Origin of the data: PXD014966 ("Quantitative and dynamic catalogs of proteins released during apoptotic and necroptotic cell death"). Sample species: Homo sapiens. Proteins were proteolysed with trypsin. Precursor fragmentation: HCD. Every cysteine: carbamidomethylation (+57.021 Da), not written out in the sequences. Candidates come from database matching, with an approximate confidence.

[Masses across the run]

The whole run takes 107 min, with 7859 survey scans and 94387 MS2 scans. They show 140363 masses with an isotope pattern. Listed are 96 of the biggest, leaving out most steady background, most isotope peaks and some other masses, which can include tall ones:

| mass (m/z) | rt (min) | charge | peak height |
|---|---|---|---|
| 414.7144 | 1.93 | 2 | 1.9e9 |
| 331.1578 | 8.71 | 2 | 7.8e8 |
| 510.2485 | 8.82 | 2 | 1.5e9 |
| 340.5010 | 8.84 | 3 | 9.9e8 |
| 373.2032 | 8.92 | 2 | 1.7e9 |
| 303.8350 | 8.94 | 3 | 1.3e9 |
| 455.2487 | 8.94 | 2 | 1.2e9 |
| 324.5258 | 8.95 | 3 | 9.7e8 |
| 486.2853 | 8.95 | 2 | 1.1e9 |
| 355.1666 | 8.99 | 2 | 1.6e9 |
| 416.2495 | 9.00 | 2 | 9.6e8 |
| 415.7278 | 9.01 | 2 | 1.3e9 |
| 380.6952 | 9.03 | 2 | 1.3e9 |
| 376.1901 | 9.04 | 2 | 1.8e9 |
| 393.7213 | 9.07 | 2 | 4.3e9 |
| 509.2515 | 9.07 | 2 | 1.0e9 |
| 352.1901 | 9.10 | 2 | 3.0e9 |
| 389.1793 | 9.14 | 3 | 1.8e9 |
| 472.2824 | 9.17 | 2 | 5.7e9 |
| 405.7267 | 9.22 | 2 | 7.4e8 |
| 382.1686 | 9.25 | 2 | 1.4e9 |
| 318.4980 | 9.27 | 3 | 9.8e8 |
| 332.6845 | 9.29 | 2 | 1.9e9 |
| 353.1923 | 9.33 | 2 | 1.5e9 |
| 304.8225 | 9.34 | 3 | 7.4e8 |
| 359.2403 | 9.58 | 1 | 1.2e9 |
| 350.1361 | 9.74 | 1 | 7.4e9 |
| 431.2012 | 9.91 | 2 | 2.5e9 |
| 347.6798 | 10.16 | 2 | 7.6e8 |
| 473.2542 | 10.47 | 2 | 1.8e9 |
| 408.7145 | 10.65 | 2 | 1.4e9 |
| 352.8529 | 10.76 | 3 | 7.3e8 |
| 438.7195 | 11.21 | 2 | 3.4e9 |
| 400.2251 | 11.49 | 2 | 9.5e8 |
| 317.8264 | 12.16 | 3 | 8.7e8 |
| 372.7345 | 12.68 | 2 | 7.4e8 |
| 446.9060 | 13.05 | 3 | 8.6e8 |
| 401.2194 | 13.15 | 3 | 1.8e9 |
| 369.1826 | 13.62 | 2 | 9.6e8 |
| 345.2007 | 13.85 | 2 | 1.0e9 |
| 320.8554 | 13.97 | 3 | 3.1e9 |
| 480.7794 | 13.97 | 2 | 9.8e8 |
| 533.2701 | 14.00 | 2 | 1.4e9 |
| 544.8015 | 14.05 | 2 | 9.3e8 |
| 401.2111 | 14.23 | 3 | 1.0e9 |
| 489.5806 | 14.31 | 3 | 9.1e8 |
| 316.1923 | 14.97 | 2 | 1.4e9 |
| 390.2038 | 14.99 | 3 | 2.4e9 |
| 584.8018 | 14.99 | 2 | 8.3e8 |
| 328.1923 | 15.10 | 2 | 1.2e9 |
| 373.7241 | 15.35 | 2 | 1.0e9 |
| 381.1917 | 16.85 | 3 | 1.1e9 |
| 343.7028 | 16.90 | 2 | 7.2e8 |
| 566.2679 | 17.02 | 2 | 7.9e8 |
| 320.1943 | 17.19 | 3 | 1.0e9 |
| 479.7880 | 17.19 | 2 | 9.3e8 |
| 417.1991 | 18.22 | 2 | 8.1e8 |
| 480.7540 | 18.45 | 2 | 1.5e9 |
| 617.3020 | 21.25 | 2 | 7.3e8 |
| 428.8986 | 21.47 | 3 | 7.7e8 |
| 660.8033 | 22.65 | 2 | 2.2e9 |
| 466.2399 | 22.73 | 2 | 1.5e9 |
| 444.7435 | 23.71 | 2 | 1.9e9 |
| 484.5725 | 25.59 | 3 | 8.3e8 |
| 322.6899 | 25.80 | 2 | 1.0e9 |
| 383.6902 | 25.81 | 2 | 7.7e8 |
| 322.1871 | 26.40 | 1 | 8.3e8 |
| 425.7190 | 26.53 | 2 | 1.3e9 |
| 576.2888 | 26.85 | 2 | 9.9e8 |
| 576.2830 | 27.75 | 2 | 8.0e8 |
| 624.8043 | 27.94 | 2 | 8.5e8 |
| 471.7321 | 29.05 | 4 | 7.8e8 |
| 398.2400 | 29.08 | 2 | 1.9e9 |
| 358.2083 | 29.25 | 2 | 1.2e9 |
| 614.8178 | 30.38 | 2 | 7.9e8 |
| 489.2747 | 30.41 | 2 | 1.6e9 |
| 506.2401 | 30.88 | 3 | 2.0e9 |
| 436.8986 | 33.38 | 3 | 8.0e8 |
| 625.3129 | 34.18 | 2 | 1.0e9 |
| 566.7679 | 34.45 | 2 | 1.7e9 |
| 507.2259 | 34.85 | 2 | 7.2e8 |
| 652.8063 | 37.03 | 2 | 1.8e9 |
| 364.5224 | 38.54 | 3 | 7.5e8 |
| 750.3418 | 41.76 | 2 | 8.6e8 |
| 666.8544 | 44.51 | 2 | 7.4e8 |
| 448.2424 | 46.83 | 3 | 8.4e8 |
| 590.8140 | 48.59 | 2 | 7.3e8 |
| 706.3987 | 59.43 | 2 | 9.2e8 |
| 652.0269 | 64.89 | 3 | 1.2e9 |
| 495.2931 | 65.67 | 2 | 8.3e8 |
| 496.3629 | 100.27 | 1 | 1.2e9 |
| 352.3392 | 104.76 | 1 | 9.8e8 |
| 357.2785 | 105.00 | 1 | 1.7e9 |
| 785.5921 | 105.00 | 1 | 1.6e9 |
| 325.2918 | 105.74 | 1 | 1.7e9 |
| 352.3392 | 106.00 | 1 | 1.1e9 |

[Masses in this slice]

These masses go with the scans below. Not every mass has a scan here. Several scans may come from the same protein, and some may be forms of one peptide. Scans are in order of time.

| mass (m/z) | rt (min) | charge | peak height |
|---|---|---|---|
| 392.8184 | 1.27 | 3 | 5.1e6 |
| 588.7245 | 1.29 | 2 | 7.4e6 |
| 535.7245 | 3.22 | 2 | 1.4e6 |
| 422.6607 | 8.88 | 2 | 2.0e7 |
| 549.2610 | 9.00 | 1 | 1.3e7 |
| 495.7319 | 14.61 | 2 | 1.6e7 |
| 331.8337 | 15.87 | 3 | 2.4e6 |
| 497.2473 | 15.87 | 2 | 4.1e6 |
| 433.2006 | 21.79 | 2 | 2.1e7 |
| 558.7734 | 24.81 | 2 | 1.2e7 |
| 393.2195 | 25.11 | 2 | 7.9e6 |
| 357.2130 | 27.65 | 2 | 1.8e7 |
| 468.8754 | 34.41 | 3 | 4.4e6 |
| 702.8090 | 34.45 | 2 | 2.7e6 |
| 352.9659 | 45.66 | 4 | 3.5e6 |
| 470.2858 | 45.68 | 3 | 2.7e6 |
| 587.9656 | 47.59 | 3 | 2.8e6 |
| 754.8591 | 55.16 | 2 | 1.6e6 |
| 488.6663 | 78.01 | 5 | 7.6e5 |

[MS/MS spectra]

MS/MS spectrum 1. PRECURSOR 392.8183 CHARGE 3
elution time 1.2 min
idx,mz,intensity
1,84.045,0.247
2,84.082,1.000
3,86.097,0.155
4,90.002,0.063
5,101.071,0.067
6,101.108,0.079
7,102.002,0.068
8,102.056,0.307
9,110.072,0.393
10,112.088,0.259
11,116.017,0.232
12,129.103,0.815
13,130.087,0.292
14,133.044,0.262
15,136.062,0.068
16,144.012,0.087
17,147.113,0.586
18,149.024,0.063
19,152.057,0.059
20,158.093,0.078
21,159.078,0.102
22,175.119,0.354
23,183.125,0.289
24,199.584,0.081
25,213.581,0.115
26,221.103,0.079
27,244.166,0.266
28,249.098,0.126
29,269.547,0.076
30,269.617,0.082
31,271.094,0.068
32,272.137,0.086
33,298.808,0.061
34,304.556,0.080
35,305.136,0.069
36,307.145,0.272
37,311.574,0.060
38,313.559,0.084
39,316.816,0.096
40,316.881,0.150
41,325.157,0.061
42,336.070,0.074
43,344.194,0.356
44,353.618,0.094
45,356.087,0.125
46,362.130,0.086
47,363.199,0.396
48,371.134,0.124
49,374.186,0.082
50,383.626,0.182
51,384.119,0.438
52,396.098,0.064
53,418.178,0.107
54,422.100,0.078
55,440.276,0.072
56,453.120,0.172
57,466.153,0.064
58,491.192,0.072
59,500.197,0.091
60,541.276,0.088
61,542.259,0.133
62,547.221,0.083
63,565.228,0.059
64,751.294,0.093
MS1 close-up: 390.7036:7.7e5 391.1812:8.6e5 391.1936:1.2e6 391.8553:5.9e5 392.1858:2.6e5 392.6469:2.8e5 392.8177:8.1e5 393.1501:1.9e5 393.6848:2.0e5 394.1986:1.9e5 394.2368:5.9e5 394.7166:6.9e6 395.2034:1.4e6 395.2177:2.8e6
Peak labels: 147.113 [y1 +K], 307.145 [y2 +C], 565.228 [y4 +EE], 751.294 [y6 +GE], 213.581 [b3^2+ +CQH], 371.134 [b6^2+ +GEE], 129.103 [y1-H2O], 130.087 [y1-NH3], 418.178 [y3-H2O], 547.221 [y4-H2O], 500.197 [y8-NH3^2+], 466.153 [b4-NH3], 362.130 [b6-H2O^2+], 133.044 [a1], 84.045 [immonium E-H2O], 84.082 [immonium K-NH3], 101.071 [immonium Q], 101.108 [immonium K], 102.056 [immonium E], 110.072 [immonium H]
Likeliest peptide: CQHGEEECK (99%)
Protein: Gamma-interferon-inducible lysosomal thiol reductase (IFI30, P13284)

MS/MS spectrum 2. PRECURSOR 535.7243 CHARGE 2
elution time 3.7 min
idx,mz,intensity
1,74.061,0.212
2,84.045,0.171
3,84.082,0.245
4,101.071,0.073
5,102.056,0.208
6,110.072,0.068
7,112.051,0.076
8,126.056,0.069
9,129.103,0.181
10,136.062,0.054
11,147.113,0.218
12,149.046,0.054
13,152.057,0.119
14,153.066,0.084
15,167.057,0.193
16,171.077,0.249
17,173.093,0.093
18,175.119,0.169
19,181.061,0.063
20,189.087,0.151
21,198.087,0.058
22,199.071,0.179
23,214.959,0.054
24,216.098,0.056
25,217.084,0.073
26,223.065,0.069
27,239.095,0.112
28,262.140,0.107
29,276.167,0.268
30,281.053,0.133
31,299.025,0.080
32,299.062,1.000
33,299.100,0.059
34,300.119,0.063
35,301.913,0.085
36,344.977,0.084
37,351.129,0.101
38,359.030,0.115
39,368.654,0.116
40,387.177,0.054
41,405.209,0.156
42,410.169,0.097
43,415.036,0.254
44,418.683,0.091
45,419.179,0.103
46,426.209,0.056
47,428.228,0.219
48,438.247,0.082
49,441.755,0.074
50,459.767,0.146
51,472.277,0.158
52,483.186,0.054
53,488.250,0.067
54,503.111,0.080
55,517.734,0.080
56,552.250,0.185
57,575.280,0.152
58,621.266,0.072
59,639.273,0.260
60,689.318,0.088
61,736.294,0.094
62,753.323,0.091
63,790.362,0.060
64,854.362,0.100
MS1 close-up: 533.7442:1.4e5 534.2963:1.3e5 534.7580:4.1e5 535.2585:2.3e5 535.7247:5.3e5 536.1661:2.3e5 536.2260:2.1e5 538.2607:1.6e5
Peak labels: 175.119 [y1 +R], 276.167 [y2 +T], 405.209 [y3 +E], 552.250 [y4 +M(ox)], 639.273 [y5 +S], 753.323 [y6 +N], 854.362 [y7 +T], 217.084 [b2 +ES], 488.250 [y4-CH4SO], 575.280 [y5-CH4SO], 621.266 [y5-H2O], 689.318 [y6-CH4SO], 736.294 [y6-NH3], 368.654 [y6-NH3^2+], 418.683 [y7-H2O^2+], 419.179 [y7-NH3^2+], 199.071 [b2-H2O], 300.119 [b3-H2O], 102.056 [a1], 189.087 [a2], 74.061 [immonium T], 84.045 [immonium E-H2O]
Likeliest peptide: ESTNSM(ox)ETR (99%)
Protein: Prefoldin subunit 3 (VBP1, P61758)

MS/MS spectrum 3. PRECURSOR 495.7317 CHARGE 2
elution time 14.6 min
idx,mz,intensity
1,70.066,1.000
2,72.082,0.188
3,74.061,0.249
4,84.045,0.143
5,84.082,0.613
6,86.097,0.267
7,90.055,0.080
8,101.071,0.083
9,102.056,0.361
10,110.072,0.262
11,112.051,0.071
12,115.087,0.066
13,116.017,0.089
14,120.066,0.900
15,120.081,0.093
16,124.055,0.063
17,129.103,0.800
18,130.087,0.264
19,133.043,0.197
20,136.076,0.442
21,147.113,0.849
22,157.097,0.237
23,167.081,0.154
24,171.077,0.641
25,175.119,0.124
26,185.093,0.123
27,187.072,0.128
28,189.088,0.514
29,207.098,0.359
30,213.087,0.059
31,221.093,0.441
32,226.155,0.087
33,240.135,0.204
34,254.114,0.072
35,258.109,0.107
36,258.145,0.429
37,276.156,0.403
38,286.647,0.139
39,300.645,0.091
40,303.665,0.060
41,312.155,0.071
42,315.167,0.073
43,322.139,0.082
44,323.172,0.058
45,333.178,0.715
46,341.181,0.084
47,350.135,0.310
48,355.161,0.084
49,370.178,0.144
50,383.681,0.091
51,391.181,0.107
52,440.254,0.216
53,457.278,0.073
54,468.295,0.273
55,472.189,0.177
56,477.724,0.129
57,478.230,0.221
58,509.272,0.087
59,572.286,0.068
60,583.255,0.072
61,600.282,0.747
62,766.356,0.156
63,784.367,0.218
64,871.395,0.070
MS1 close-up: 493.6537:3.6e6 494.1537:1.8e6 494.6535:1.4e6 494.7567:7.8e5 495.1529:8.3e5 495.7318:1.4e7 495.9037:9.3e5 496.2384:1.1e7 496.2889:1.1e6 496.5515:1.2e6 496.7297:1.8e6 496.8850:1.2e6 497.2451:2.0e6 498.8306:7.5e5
Peak labels: 120.066 [y1 +T], 207.098 [y2 +S], 391.181 [y4 +PS], 226.155 [b2 +KP], 341.181 [b3 +D], 440.254 [b4 +V], 600.282 [b5 +C], 300.645 [b5^2+], 784.367 [b7 +PS], 871.395 [b8 +S], 102.056 [y1-H2O], 189.088 [y2-H2O], 323.172 [b3-H2O], 583.255 [b5-NH3], 766.356 [b7-H2O], 383.681 [b7-H2O^2+], 572.286 [a5], 312.155 [PDV internal], 472.189 [PDVC internal], 70.066 [immonium P], 72.082 [immonium V], 74.061 [immonium T], 84.082 [immonium K-NH3], 133.043 [immonium C(cam)]
Likeliest peptide: KPDVCPSST (99%)
Protein: Gamma-interferon-inducible lysosomal thiol reductase (IFI30, P13284)

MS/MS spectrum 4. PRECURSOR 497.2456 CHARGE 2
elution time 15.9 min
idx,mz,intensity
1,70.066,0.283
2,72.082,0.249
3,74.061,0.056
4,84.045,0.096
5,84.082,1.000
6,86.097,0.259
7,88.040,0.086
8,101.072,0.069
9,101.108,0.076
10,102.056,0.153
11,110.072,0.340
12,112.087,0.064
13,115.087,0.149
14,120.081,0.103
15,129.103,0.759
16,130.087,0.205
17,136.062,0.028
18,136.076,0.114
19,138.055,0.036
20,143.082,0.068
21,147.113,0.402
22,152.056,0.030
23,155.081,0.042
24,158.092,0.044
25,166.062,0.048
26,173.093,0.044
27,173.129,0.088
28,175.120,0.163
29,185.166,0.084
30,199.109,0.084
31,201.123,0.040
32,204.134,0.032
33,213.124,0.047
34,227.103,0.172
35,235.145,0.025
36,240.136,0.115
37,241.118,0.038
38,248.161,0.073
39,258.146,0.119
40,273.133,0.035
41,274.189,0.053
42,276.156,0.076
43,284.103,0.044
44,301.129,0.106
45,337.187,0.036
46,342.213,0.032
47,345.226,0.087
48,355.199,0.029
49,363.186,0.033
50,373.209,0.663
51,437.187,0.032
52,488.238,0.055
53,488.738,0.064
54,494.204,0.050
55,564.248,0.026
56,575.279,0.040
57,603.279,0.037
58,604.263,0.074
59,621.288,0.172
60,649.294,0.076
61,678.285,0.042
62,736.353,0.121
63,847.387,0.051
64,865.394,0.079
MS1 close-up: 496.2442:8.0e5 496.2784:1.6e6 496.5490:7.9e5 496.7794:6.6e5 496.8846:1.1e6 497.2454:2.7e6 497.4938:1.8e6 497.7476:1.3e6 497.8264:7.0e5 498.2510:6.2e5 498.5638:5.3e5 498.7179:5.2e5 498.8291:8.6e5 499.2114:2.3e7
Peak labels: 147.113 [y1 +K], 276.156 [y2 +E], 373.209 [y3 +P], 488.238 [y4 +D], 736.353 [y6 +TF], 865.394 [y7 +E], 258.146 [b2 +KE], 621.288 [b5 +TFD], 847.387 [b7 +PE], 129.103 [y1-H2O], 130.087 [y1-NH3], 355.199 [y3-H2O], 240.136 [b2-H2O], 241.118 [b2-NH3], 603.279 [b5-H2O], 604.263 [b5-NH3], 101.108 [a1], 488.738 [p-NH3^2+], 70.066 [immonium P], 74.061 [immonium T], 84.045 [immonium E-H2O], 84.082 [immonium K-NH3], 88.040 [immonium D], 102.056 [immonium E], 120.081 [immonium F]
Likeliest peptide: KETFDPEK (99%)
Protein: Coatomer subunit alpha (COPA, P53621)

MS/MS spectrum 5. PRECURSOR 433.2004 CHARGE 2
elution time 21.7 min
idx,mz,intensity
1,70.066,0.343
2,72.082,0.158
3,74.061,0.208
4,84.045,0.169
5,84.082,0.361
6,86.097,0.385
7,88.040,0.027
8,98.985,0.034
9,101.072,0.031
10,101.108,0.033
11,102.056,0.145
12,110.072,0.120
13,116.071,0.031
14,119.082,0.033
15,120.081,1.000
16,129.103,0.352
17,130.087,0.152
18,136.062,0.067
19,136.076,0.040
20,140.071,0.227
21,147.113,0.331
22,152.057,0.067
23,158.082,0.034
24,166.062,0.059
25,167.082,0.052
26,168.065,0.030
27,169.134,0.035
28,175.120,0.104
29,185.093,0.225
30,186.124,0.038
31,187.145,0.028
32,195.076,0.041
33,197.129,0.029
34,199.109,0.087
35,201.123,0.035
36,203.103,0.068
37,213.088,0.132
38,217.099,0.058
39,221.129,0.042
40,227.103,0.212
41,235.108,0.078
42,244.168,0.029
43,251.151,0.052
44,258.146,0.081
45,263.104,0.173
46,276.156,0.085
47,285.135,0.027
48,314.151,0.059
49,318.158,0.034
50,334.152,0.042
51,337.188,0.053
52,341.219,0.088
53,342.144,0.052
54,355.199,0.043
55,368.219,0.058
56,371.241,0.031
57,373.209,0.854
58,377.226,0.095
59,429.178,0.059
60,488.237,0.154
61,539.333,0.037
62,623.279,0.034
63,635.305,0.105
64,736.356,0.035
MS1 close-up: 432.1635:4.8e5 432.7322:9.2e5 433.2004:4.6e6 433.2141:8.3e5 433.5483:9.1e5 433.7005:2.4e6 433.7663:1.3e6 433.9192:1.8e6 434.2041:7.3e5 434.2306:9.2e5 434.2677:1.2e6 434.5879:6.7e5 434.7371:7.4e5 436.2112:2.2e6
Against scan 4, this peptide measures about 128.09 Da lighter. The peaks in common include scan 4's y1, y2, y3, y4 and y6.
Peak labels: 147.113 [y1 +K], 276.156 [y2 +E], 373.209 [y3 +P], 488.237 [y4 +D], 635.305 [y5 +F], 318.158 [y5^2+], 736.356 [y6 +T], 129.103 [y1-H2O], 130.087 [y1-NH3], 258.146 [y2-H2O], 355.199 [y3-H2O], 213.088 [b2-H2O], 102.056 [a1], 203.103 [a2], 199.109 [PE-CO internal], 227.103 [PE internal], 235.108 [FD-CO internal], 263.104 [FD internal], 70.066 [immonium P], 74.061 [immonium T], 84.045 [immonium E-H2O], 84.082 [immonium K-NH3], 88.040 [immonium D], 101.108 [immonium K], 120.081 [immonium F]
Likeliest peptide: ETFDPEK (99%)
Protein: Coatomer subunit alpha (COPA, P53621)

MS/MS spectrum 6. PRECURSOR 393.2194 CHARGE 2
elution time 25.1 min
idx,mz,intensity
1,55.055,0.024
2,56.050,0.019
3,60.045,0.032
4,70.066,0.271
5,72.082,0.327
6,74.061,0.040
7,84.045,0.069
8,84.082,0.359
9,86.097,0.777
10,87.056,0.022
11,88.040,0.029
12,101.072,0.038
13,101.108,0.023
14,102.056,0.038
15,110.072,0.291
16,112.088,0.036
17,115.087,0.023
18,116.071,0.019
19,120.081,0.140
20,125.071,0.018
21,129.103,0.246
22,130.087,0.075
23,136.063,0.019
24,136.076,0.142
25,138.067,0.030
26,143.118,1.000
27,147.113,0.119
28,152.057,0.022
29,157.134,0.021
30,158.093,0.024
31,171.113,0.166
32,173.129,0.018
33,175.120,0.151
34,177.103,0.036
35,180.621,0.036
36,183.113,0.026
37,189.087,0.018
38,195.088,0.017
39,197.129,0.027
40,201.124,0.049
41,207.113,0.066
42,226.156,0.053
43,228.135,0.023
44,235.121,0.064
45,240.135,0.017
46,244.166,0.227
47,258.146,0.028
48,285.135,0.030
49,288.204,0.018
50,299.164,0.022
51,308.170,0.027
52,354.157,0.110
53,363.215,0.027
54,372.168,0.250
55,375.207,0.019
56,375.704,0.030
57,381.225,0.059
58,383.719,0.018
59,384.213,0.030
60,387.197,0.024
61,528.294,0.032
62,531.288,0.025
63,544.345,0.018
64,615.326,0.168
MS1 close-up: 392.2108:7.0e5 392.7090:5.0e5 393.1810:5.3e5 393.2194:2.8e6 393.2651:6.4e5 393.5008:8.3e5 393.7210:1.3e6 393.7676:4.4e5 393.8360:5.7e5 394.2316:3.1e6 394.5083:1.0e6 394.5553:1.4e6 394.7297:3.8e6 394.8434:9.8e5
Peak labels: 147.113 [y1 +K], 244.166 [y2 +P], 381.225 [y3 +H], 528.294 [y4 +F], 615.326 [y5 +S], 308.170 [y5^2+], 171.113 [b2 +GL], 258.146 [b3 +S], 129.103 [y1-H2O], 130.087 [y1-NH3], 226.156 [y2-H2O], 363.215 [y3-H2O], 299.164 [y5-H2O^2+], 240.135 [b3-H2O], 143.118 [a2], 384.213 [p-H2O^2+], 173.129 [LS-CO internal], 183.113 [LS-H2O internal], 201.124 [LS internal], 235.121 [HP internal], 285.135 [FH internal], 354.157 [SFH-H2O internal], 372.168 [SFH internal], 60.045 [immonium S], 70.066 [immonium P], 84.082 [immonium K-NH3], 86.097 [immonium L/I], 101.108 [immonium K], 110.072 [immonium H], 120.081 [immonium F]
Likeliest peptide: GLSFHPK (75%); alternatively something else (25%)
Protein: Coatomer subunit alpha (COPA, P53621), if the peptide is right

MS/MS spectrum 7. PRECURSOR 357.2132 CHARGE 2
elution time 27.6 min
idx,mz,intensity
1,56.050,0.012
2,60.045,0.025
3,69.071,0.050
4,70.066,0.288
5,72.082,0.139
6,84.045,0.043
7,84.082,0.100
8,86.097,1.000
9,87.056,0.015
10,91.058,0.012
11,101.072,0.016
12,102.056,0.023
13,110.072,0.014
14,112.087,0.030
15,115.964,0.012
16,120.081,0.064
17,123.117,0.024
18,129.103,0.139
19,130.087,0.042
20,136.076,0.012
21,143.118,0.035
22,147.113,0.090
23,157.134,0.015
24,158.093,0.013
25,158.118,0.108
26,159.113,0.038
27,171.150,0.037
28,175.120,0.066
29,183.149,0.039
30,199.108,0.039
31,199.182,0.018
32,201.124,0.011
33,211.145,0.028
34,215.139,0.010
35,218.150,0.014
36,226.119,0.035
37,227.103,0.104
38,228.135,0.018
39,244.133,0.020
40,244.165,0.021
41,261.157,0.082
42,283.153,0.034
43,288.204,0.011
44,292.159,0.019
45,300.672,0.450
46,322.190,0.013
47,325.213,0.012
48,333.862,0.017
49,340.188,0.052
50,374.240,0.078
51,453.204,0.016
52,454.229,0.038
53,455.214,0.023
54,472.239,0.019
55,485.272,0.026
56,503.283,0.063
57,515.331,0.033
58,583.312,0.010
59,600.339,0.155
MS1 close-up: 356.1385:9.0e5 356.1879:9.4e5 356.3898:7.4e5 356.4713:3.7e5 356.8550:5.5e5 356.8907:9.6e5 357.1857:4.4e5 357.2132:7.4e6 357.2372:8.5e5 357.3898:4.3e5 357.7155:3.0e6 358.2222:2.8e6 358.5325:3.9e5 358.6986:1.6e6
Peak labels: 147.113 [y1 +K], 261.157 [y3 +GG], 374.240 [y4 +L], 503.283 [y5 +E], 600.339 [y6 +P], 300.672 [y6^2+], 211.145 [b2 +IP], 340.188 [b3 +E], 129.103 [y1-H2O], 130.087 [y1-NH3], 244.133 [y3-NH3], 485.272 [y5-H2O], 583.312 [y6-NH3], 292.159 [y6-NH3^2+], 183.149 [a2], 199.108 [PE-CO internal], 227.103 [PE internal], 228.135 [LGG internal], 454.229 [PELGG internal], 70.066 [immonium P], 84.045 [immonium E-H2O], 84.082 [immonium K-NH3], 86.097 [immonium L/I], 102.056 [immonium E]
Likeliest peptide: IPELGGK (98%)
Protein: Histone-lysine N-methyltransferase 2C (KMT2C, Q8NEZ4)

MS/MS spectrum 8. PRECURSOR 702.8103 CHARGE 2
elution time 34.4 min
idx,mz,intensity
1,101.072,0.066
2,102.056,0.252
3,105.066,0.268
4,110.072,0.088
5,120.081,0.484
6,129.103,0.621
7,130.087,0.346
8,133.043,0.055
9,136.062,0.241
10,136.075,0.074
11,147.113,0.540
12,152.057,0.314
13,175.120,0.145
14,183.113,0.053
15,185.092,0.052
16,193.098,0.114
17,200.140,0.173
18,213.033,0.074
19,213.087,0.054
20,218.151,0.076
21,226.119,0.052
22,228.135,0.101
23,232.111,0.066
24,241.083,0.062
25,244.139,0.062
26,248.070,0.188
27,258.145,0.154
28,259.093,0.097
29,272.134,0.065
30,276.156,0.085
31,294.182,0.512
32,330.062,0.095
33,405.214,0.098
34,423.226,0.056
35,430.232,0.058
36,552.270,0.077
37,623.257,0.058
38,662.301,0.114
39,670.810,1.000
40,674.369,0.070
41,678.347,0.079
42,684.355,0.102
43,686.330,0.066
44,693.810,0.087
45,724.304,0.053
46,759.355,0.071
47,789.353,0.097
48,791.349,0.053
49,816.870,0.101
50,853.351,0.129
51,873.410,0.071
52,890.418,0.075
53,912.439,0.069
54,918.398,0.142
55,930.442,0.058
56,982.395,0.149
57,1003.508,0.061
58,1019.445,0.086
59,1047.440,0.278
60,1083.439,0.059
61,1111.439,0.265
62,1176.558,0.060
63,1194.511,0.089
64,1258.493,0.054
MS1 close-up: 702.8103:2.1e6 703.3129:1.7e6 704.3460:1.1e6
Peak labels: 147.113 [y1 +K], 294.182 [y2 +F], 423.226 [y3 +E], 552.270 [y4 +E], 272.134 [b2 +RD], 623.257 [b5 +M(ox)GF], 724.304 [b6 +T], 853.351 [b7 +E], 982.395 [b8 +E], 1111.439 [b9 +E], 1258.493 [b10 +F], 129.103 [y1-H2O], 130.087 [y1-NH3], 405.214 [y3-H2O], 789.353 [b7-CH4SO], 918.398 [b8-CH4SO], 1047.440 [b9-CH4SO], 1194.511 [b10-CH4SO], 244.139 [a2], 1083.439 [a9], 670.810 [p-CH4SO^2+], 693.810 [p-H2O^2+], 102.056 [immonium E], 120.081 [immonium F]
Likeliest peptide: RDM(ox)GFTEEEFK (99%)
Protein: Adenosine deaminase (ADA, P00813)

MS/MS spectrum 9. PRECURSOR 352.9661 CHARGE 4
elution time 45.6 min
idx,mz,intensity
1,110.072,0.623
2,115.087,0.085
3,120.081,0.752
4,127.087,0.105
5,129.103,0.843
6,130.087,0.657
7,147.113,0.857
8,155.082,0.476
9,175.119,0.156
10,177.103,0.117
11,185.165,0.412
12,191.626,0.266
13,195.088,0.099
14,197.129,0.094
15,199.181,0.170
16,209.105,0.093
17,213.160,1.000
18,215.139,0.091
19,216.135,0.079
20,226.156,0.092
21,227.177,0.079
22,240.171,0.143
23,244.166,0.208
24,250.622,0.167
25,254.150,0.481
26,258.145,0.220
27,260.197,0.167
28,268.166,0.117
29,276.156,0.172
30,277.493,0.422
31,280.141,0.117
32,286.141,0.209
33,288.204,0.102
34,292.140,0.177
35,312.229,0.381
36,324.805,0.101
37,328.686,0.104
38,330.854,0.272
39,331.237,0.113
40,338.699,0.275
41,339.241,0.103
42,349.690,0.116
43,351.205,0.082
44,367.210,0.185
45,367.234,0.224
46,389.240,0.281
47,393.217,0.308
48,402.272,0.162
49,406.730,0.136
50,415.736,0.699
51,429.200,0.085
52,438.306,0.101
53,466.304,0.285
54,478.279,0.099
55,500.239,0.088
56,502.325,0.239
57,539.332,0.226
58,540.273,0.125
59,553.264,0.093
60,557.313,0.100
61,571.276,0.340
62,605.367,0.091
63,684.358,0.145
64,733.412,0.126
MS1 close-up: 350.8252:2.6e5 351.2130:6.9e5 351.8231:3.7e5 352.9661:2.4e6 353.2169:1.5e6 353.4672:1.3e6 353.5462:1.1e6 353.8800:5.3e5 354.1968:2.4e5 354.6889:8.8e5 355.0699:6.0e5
Peak labels: 147.113 [y1 +K], 260.197 [y2 +I], 331.237 [y3 +A], 402.272 [y4 +A], 539.332 [y5 +H], 338.699 [y6^2+ +H], 733.412 [y7 +G], 367.210 [y7^2+], 415.736 [y8^2+ +P], 277.493 [y8^3+], 213.160 [b2 +VL], 312.229 [b3 +V], 466.304 [b5 +PG], 129.103 [y1-H2O], 130.087 [y1-NH3], 185.165 [a2], 438.306 [a5], 127.087 [PG-CO internal], 155.082 [PG internal], 195.088 [GH internal], 197.129 [VP internal], 209.105 [HA internal], 254.150 [VPG internal], 268.166 [PGI internal], 280.141 [HAA internal], 292.140 [PGH internal], 367.234 [LVPG internal], 429.200 [PGHH internal], 500.239 [PGHHA internal], 571.276 [PGHHAA internal], 110.072 [immonium H]
Likeliest peptide: VLVPGIPGHHAAIK (99%)
Protein: WD repeat-containing protein 43 (WDR43, Q15061)

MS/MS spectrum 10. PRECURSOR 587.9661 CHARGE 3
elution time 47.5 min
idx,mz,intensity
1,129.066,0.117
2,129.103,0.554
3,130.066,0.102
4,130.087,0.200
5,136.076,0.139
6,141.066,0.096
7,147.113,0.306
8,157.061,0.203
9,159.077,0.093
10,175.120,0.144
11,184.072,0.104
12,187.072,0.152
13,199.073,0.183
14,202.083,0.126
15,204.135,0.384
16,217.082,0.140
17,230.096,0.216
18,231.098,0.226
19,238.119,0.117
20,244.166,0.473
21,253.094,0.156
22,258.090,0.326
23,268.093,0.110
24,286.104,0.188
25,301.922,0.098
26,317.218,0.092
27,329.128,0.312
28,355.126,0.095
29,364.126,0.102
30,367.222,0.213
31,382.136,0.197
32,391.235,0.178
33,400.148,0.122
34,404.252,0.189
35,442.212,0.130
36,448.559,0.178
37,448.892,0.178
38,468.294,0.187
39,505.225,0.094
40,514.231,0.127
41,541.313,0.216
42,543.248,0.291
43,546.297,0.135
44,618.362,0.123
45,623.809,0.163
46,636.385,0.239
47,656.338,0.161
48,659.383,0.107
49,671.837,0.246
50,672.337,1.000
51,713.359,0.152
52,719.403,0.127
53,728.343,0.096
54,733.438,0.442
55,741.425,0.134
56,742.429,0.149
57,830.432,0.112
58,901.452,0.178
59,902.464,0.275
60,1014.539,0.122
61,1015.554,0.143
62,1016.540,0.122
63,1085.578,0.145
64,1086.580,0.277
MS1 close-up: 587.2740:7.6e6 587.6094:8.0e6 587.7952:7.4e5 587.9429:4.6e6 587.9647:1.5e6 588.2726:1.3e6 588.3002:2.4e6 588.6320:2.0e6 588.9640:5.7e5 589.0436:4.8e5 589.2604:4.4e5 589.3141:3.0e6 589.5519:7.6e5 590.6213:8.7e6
Peak labels: 147.113 [y1 +K], 244.166 [y2 +P], 391.235 [y3 +F], 618.362 [y5 +NL], 719.403 [y6 +T], 543.248 [b4], 656.338 [b5 +L], 713.359 [b6 +G], 129.103 [y1-H2O], 130.087 [y1-NH3]
Likeliest peptide: EREQLGSDQTNLFPK (99%)
Protein: Late secretory pathway protein AVL9 homolog (AVL9, Q8NBF6)

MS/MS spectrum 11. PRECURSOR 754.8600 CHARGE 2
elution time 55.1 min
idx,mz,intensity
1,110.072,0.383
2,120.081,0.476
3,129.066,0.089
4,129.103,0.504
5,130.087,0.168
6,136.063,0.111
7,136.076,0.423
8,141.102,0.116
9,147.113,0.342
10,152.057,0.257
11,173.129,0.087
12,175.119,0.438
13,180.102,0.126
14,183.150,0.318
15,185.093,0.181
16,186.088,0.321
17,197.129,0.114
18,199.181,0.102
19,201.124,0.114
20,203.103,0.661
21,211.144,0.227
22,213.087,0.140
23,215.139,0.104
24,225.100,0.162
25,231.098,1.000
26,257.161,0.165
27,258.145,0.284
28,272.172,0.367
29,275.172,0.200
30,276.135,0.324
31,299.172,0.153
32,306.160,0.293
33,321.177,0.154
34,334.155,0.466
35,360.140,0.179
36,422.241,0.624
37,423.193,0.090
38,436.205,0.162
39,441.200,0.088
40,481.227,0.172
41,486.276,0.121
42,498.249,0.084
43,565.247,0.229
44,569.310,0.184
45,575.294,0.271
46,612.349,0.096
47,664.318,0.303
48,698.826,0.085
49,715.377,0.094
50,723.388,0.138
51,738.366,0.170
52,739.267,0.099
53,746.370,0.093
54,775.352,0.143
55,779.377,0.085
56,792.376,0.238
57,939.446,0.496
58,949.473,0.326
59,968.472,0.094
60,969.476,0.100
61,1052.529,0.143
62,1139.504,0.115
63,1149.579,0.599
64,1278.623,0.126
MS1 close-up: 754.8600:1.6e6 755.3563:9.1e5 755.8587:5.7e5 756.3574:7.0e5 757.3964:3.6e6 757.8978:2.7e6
Peak labels: 147.113 [y1 +K], 321.177 [y3 +SS], 436.205 [y4 +D], 565.247 [y5 +E], 664.318 [y6 +V], 792.376 [y7 +Q], 939.446 [y8 +F], 1052.529 [y9 +L], 1149.579 [y10 +P], 575.294 [y10^2+], 1278.623 [y11 +E], 231.098 [b2 +TE], 360.140 [b3 +E], 129.103 [y1-H2O], 130.087 [y1-NH3], 775.352 [y7-NH3], 213.087 [b2-H2O], 203.103 [a2], 486.276 [PLFQ internal], 120.081 [immonium F]
Likeliest peptide: TEEPLFQVEDSSK (99%)
Protein: Late secretory pathway protein AVL9 homolog (AVL9, Q8NBF6)

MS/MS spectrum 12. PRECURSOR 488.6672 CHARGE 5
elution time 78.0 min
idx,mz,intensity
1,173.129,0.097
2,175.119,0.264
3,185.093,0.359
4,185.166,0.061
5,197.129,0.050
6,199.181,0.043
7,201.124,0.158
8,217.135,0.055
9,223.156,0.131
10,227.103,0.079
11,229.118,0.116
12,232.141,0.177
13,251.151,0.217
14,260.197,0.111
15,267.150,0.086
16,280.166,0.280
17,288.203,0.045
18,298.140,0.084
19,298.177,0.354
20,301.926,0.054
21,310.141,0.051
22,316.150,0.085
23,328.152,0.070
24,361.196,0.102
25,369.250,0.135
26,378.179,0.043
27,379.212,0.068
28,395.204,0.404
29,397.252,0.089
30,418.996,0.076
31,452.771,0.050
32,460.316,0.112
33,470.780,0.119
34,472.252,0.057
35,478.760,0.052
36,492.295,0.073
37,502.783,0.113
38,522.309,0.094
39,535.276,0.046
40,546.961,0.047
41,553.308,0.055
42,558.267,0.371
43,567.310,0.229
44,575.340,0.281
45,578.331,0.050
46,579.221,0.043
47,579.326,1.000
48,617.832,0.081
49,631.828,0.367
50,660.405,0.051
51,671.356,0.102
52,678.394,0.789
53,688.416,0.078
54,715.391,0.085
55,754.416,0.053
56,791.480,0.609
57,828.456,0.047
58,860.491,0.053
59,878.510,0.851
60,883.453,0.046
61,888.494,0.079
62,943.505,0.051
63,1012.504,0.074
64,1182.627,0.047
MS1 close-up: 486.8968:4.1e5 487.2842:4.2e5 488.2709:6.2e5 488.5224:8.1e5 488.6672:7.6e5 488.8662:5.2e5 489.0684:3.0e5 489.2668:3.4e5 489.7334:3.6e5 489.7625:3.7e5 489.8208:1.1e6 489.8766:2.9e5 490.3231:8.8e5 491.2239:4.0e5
Peak labels: 175.119 [y1 +R], 232.141 [y2 +G], 395.204 [y3 +Y], 558.267 [y4 +Y], 671.356 [y5 +L], 229.118 [b2 +VE], 578.331 [b5 +LHV], 715.391 [b6 +H], 943.505 [b8 +LD], 472.252 [b8^2+], 828.456 [b15^2+], 378.179 [y3-NH3], 535.276 [b10-H2O^2+], 1182.627 [b11-H2O], 201.124 [a2]
Likeliest peptide: VELHVHLDGSIKPETILYYGR (99%)
Protein: Adenosine deaminase (ADA, P00813)

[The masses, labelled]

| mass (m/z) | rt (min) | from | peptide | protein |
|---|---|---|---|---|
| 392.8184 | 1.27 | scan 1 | CQHGEEECK | IFI30 |
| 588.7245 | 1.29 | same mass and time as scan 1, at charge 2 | CQHGEEECK | IFI30 |
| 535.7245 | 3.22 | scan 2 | ESTNSM(ox)ETR | VBP1 |
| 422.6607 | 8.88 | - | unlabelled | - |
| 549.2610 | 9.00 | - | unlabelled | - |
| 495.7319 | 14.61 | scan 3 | KPDVCPSST | IFI30 |
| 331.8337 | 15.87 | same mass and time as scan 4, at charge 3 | KETFDPEK | COPA |
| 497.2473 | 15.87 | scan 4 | KETFDPEK | COPA |
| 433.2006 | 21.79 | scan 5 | ETFDPEK | COPA |
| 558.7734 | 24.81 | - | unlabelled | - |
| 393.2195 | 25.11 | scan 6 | GLSFHPK (uncertain) | COPA, if the peptide is right |
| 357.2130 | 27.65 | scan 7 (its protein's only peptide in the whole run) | IPELGGK | KMT2C (rests on one peptide) |
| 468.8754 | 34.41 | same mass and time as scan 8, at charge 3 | RDM(ox)GFTEEEFK | ADA |
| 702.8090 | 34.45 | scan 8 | RDM(ox)GFTEEEFK | ADA |
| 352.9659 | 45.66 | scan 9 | VLVPGIPGHHAAIK | WDR43 |
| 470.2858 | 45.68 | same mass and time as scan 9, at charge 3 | VLVPGIPGHHAAIK | WDR43 |
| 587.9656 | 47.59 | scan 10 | EREQLGSDQTNLFPK | AVL9 |
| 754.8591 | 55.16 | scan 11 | TEEPLFQVEDSSK | AVL9 |
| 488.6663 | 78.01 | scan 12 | VELHVHLDGSIKPETILYYGR | ADA |

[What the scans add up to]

- Scans 1 and 3: 2 peptides of Gamma-interferon-inducible lysosomal thiol reductase (IFI30, P13284). These scans cover residues 117-125 and 233-241 of its 250 residues.
- Scans 4 and 5: 2 peptides of Coatomer subunit alpha (COPA, P53621). These scans cover residues 775-782 of its 1224 residues. Scan 6 may belong here too.
- Scans 8 and 12: 2 peptides of Adenosine deaminase (ADA, P00813). These scans cover residues 12-32 and 313-323 of its 363 residues.
- Scans 10 and 11: 2 peptides of Late secretory pathway protein AVL9 homolog (AVL9, Q8NBF6). These scans cover residues 293-305 and 346-360 of its 648 residues.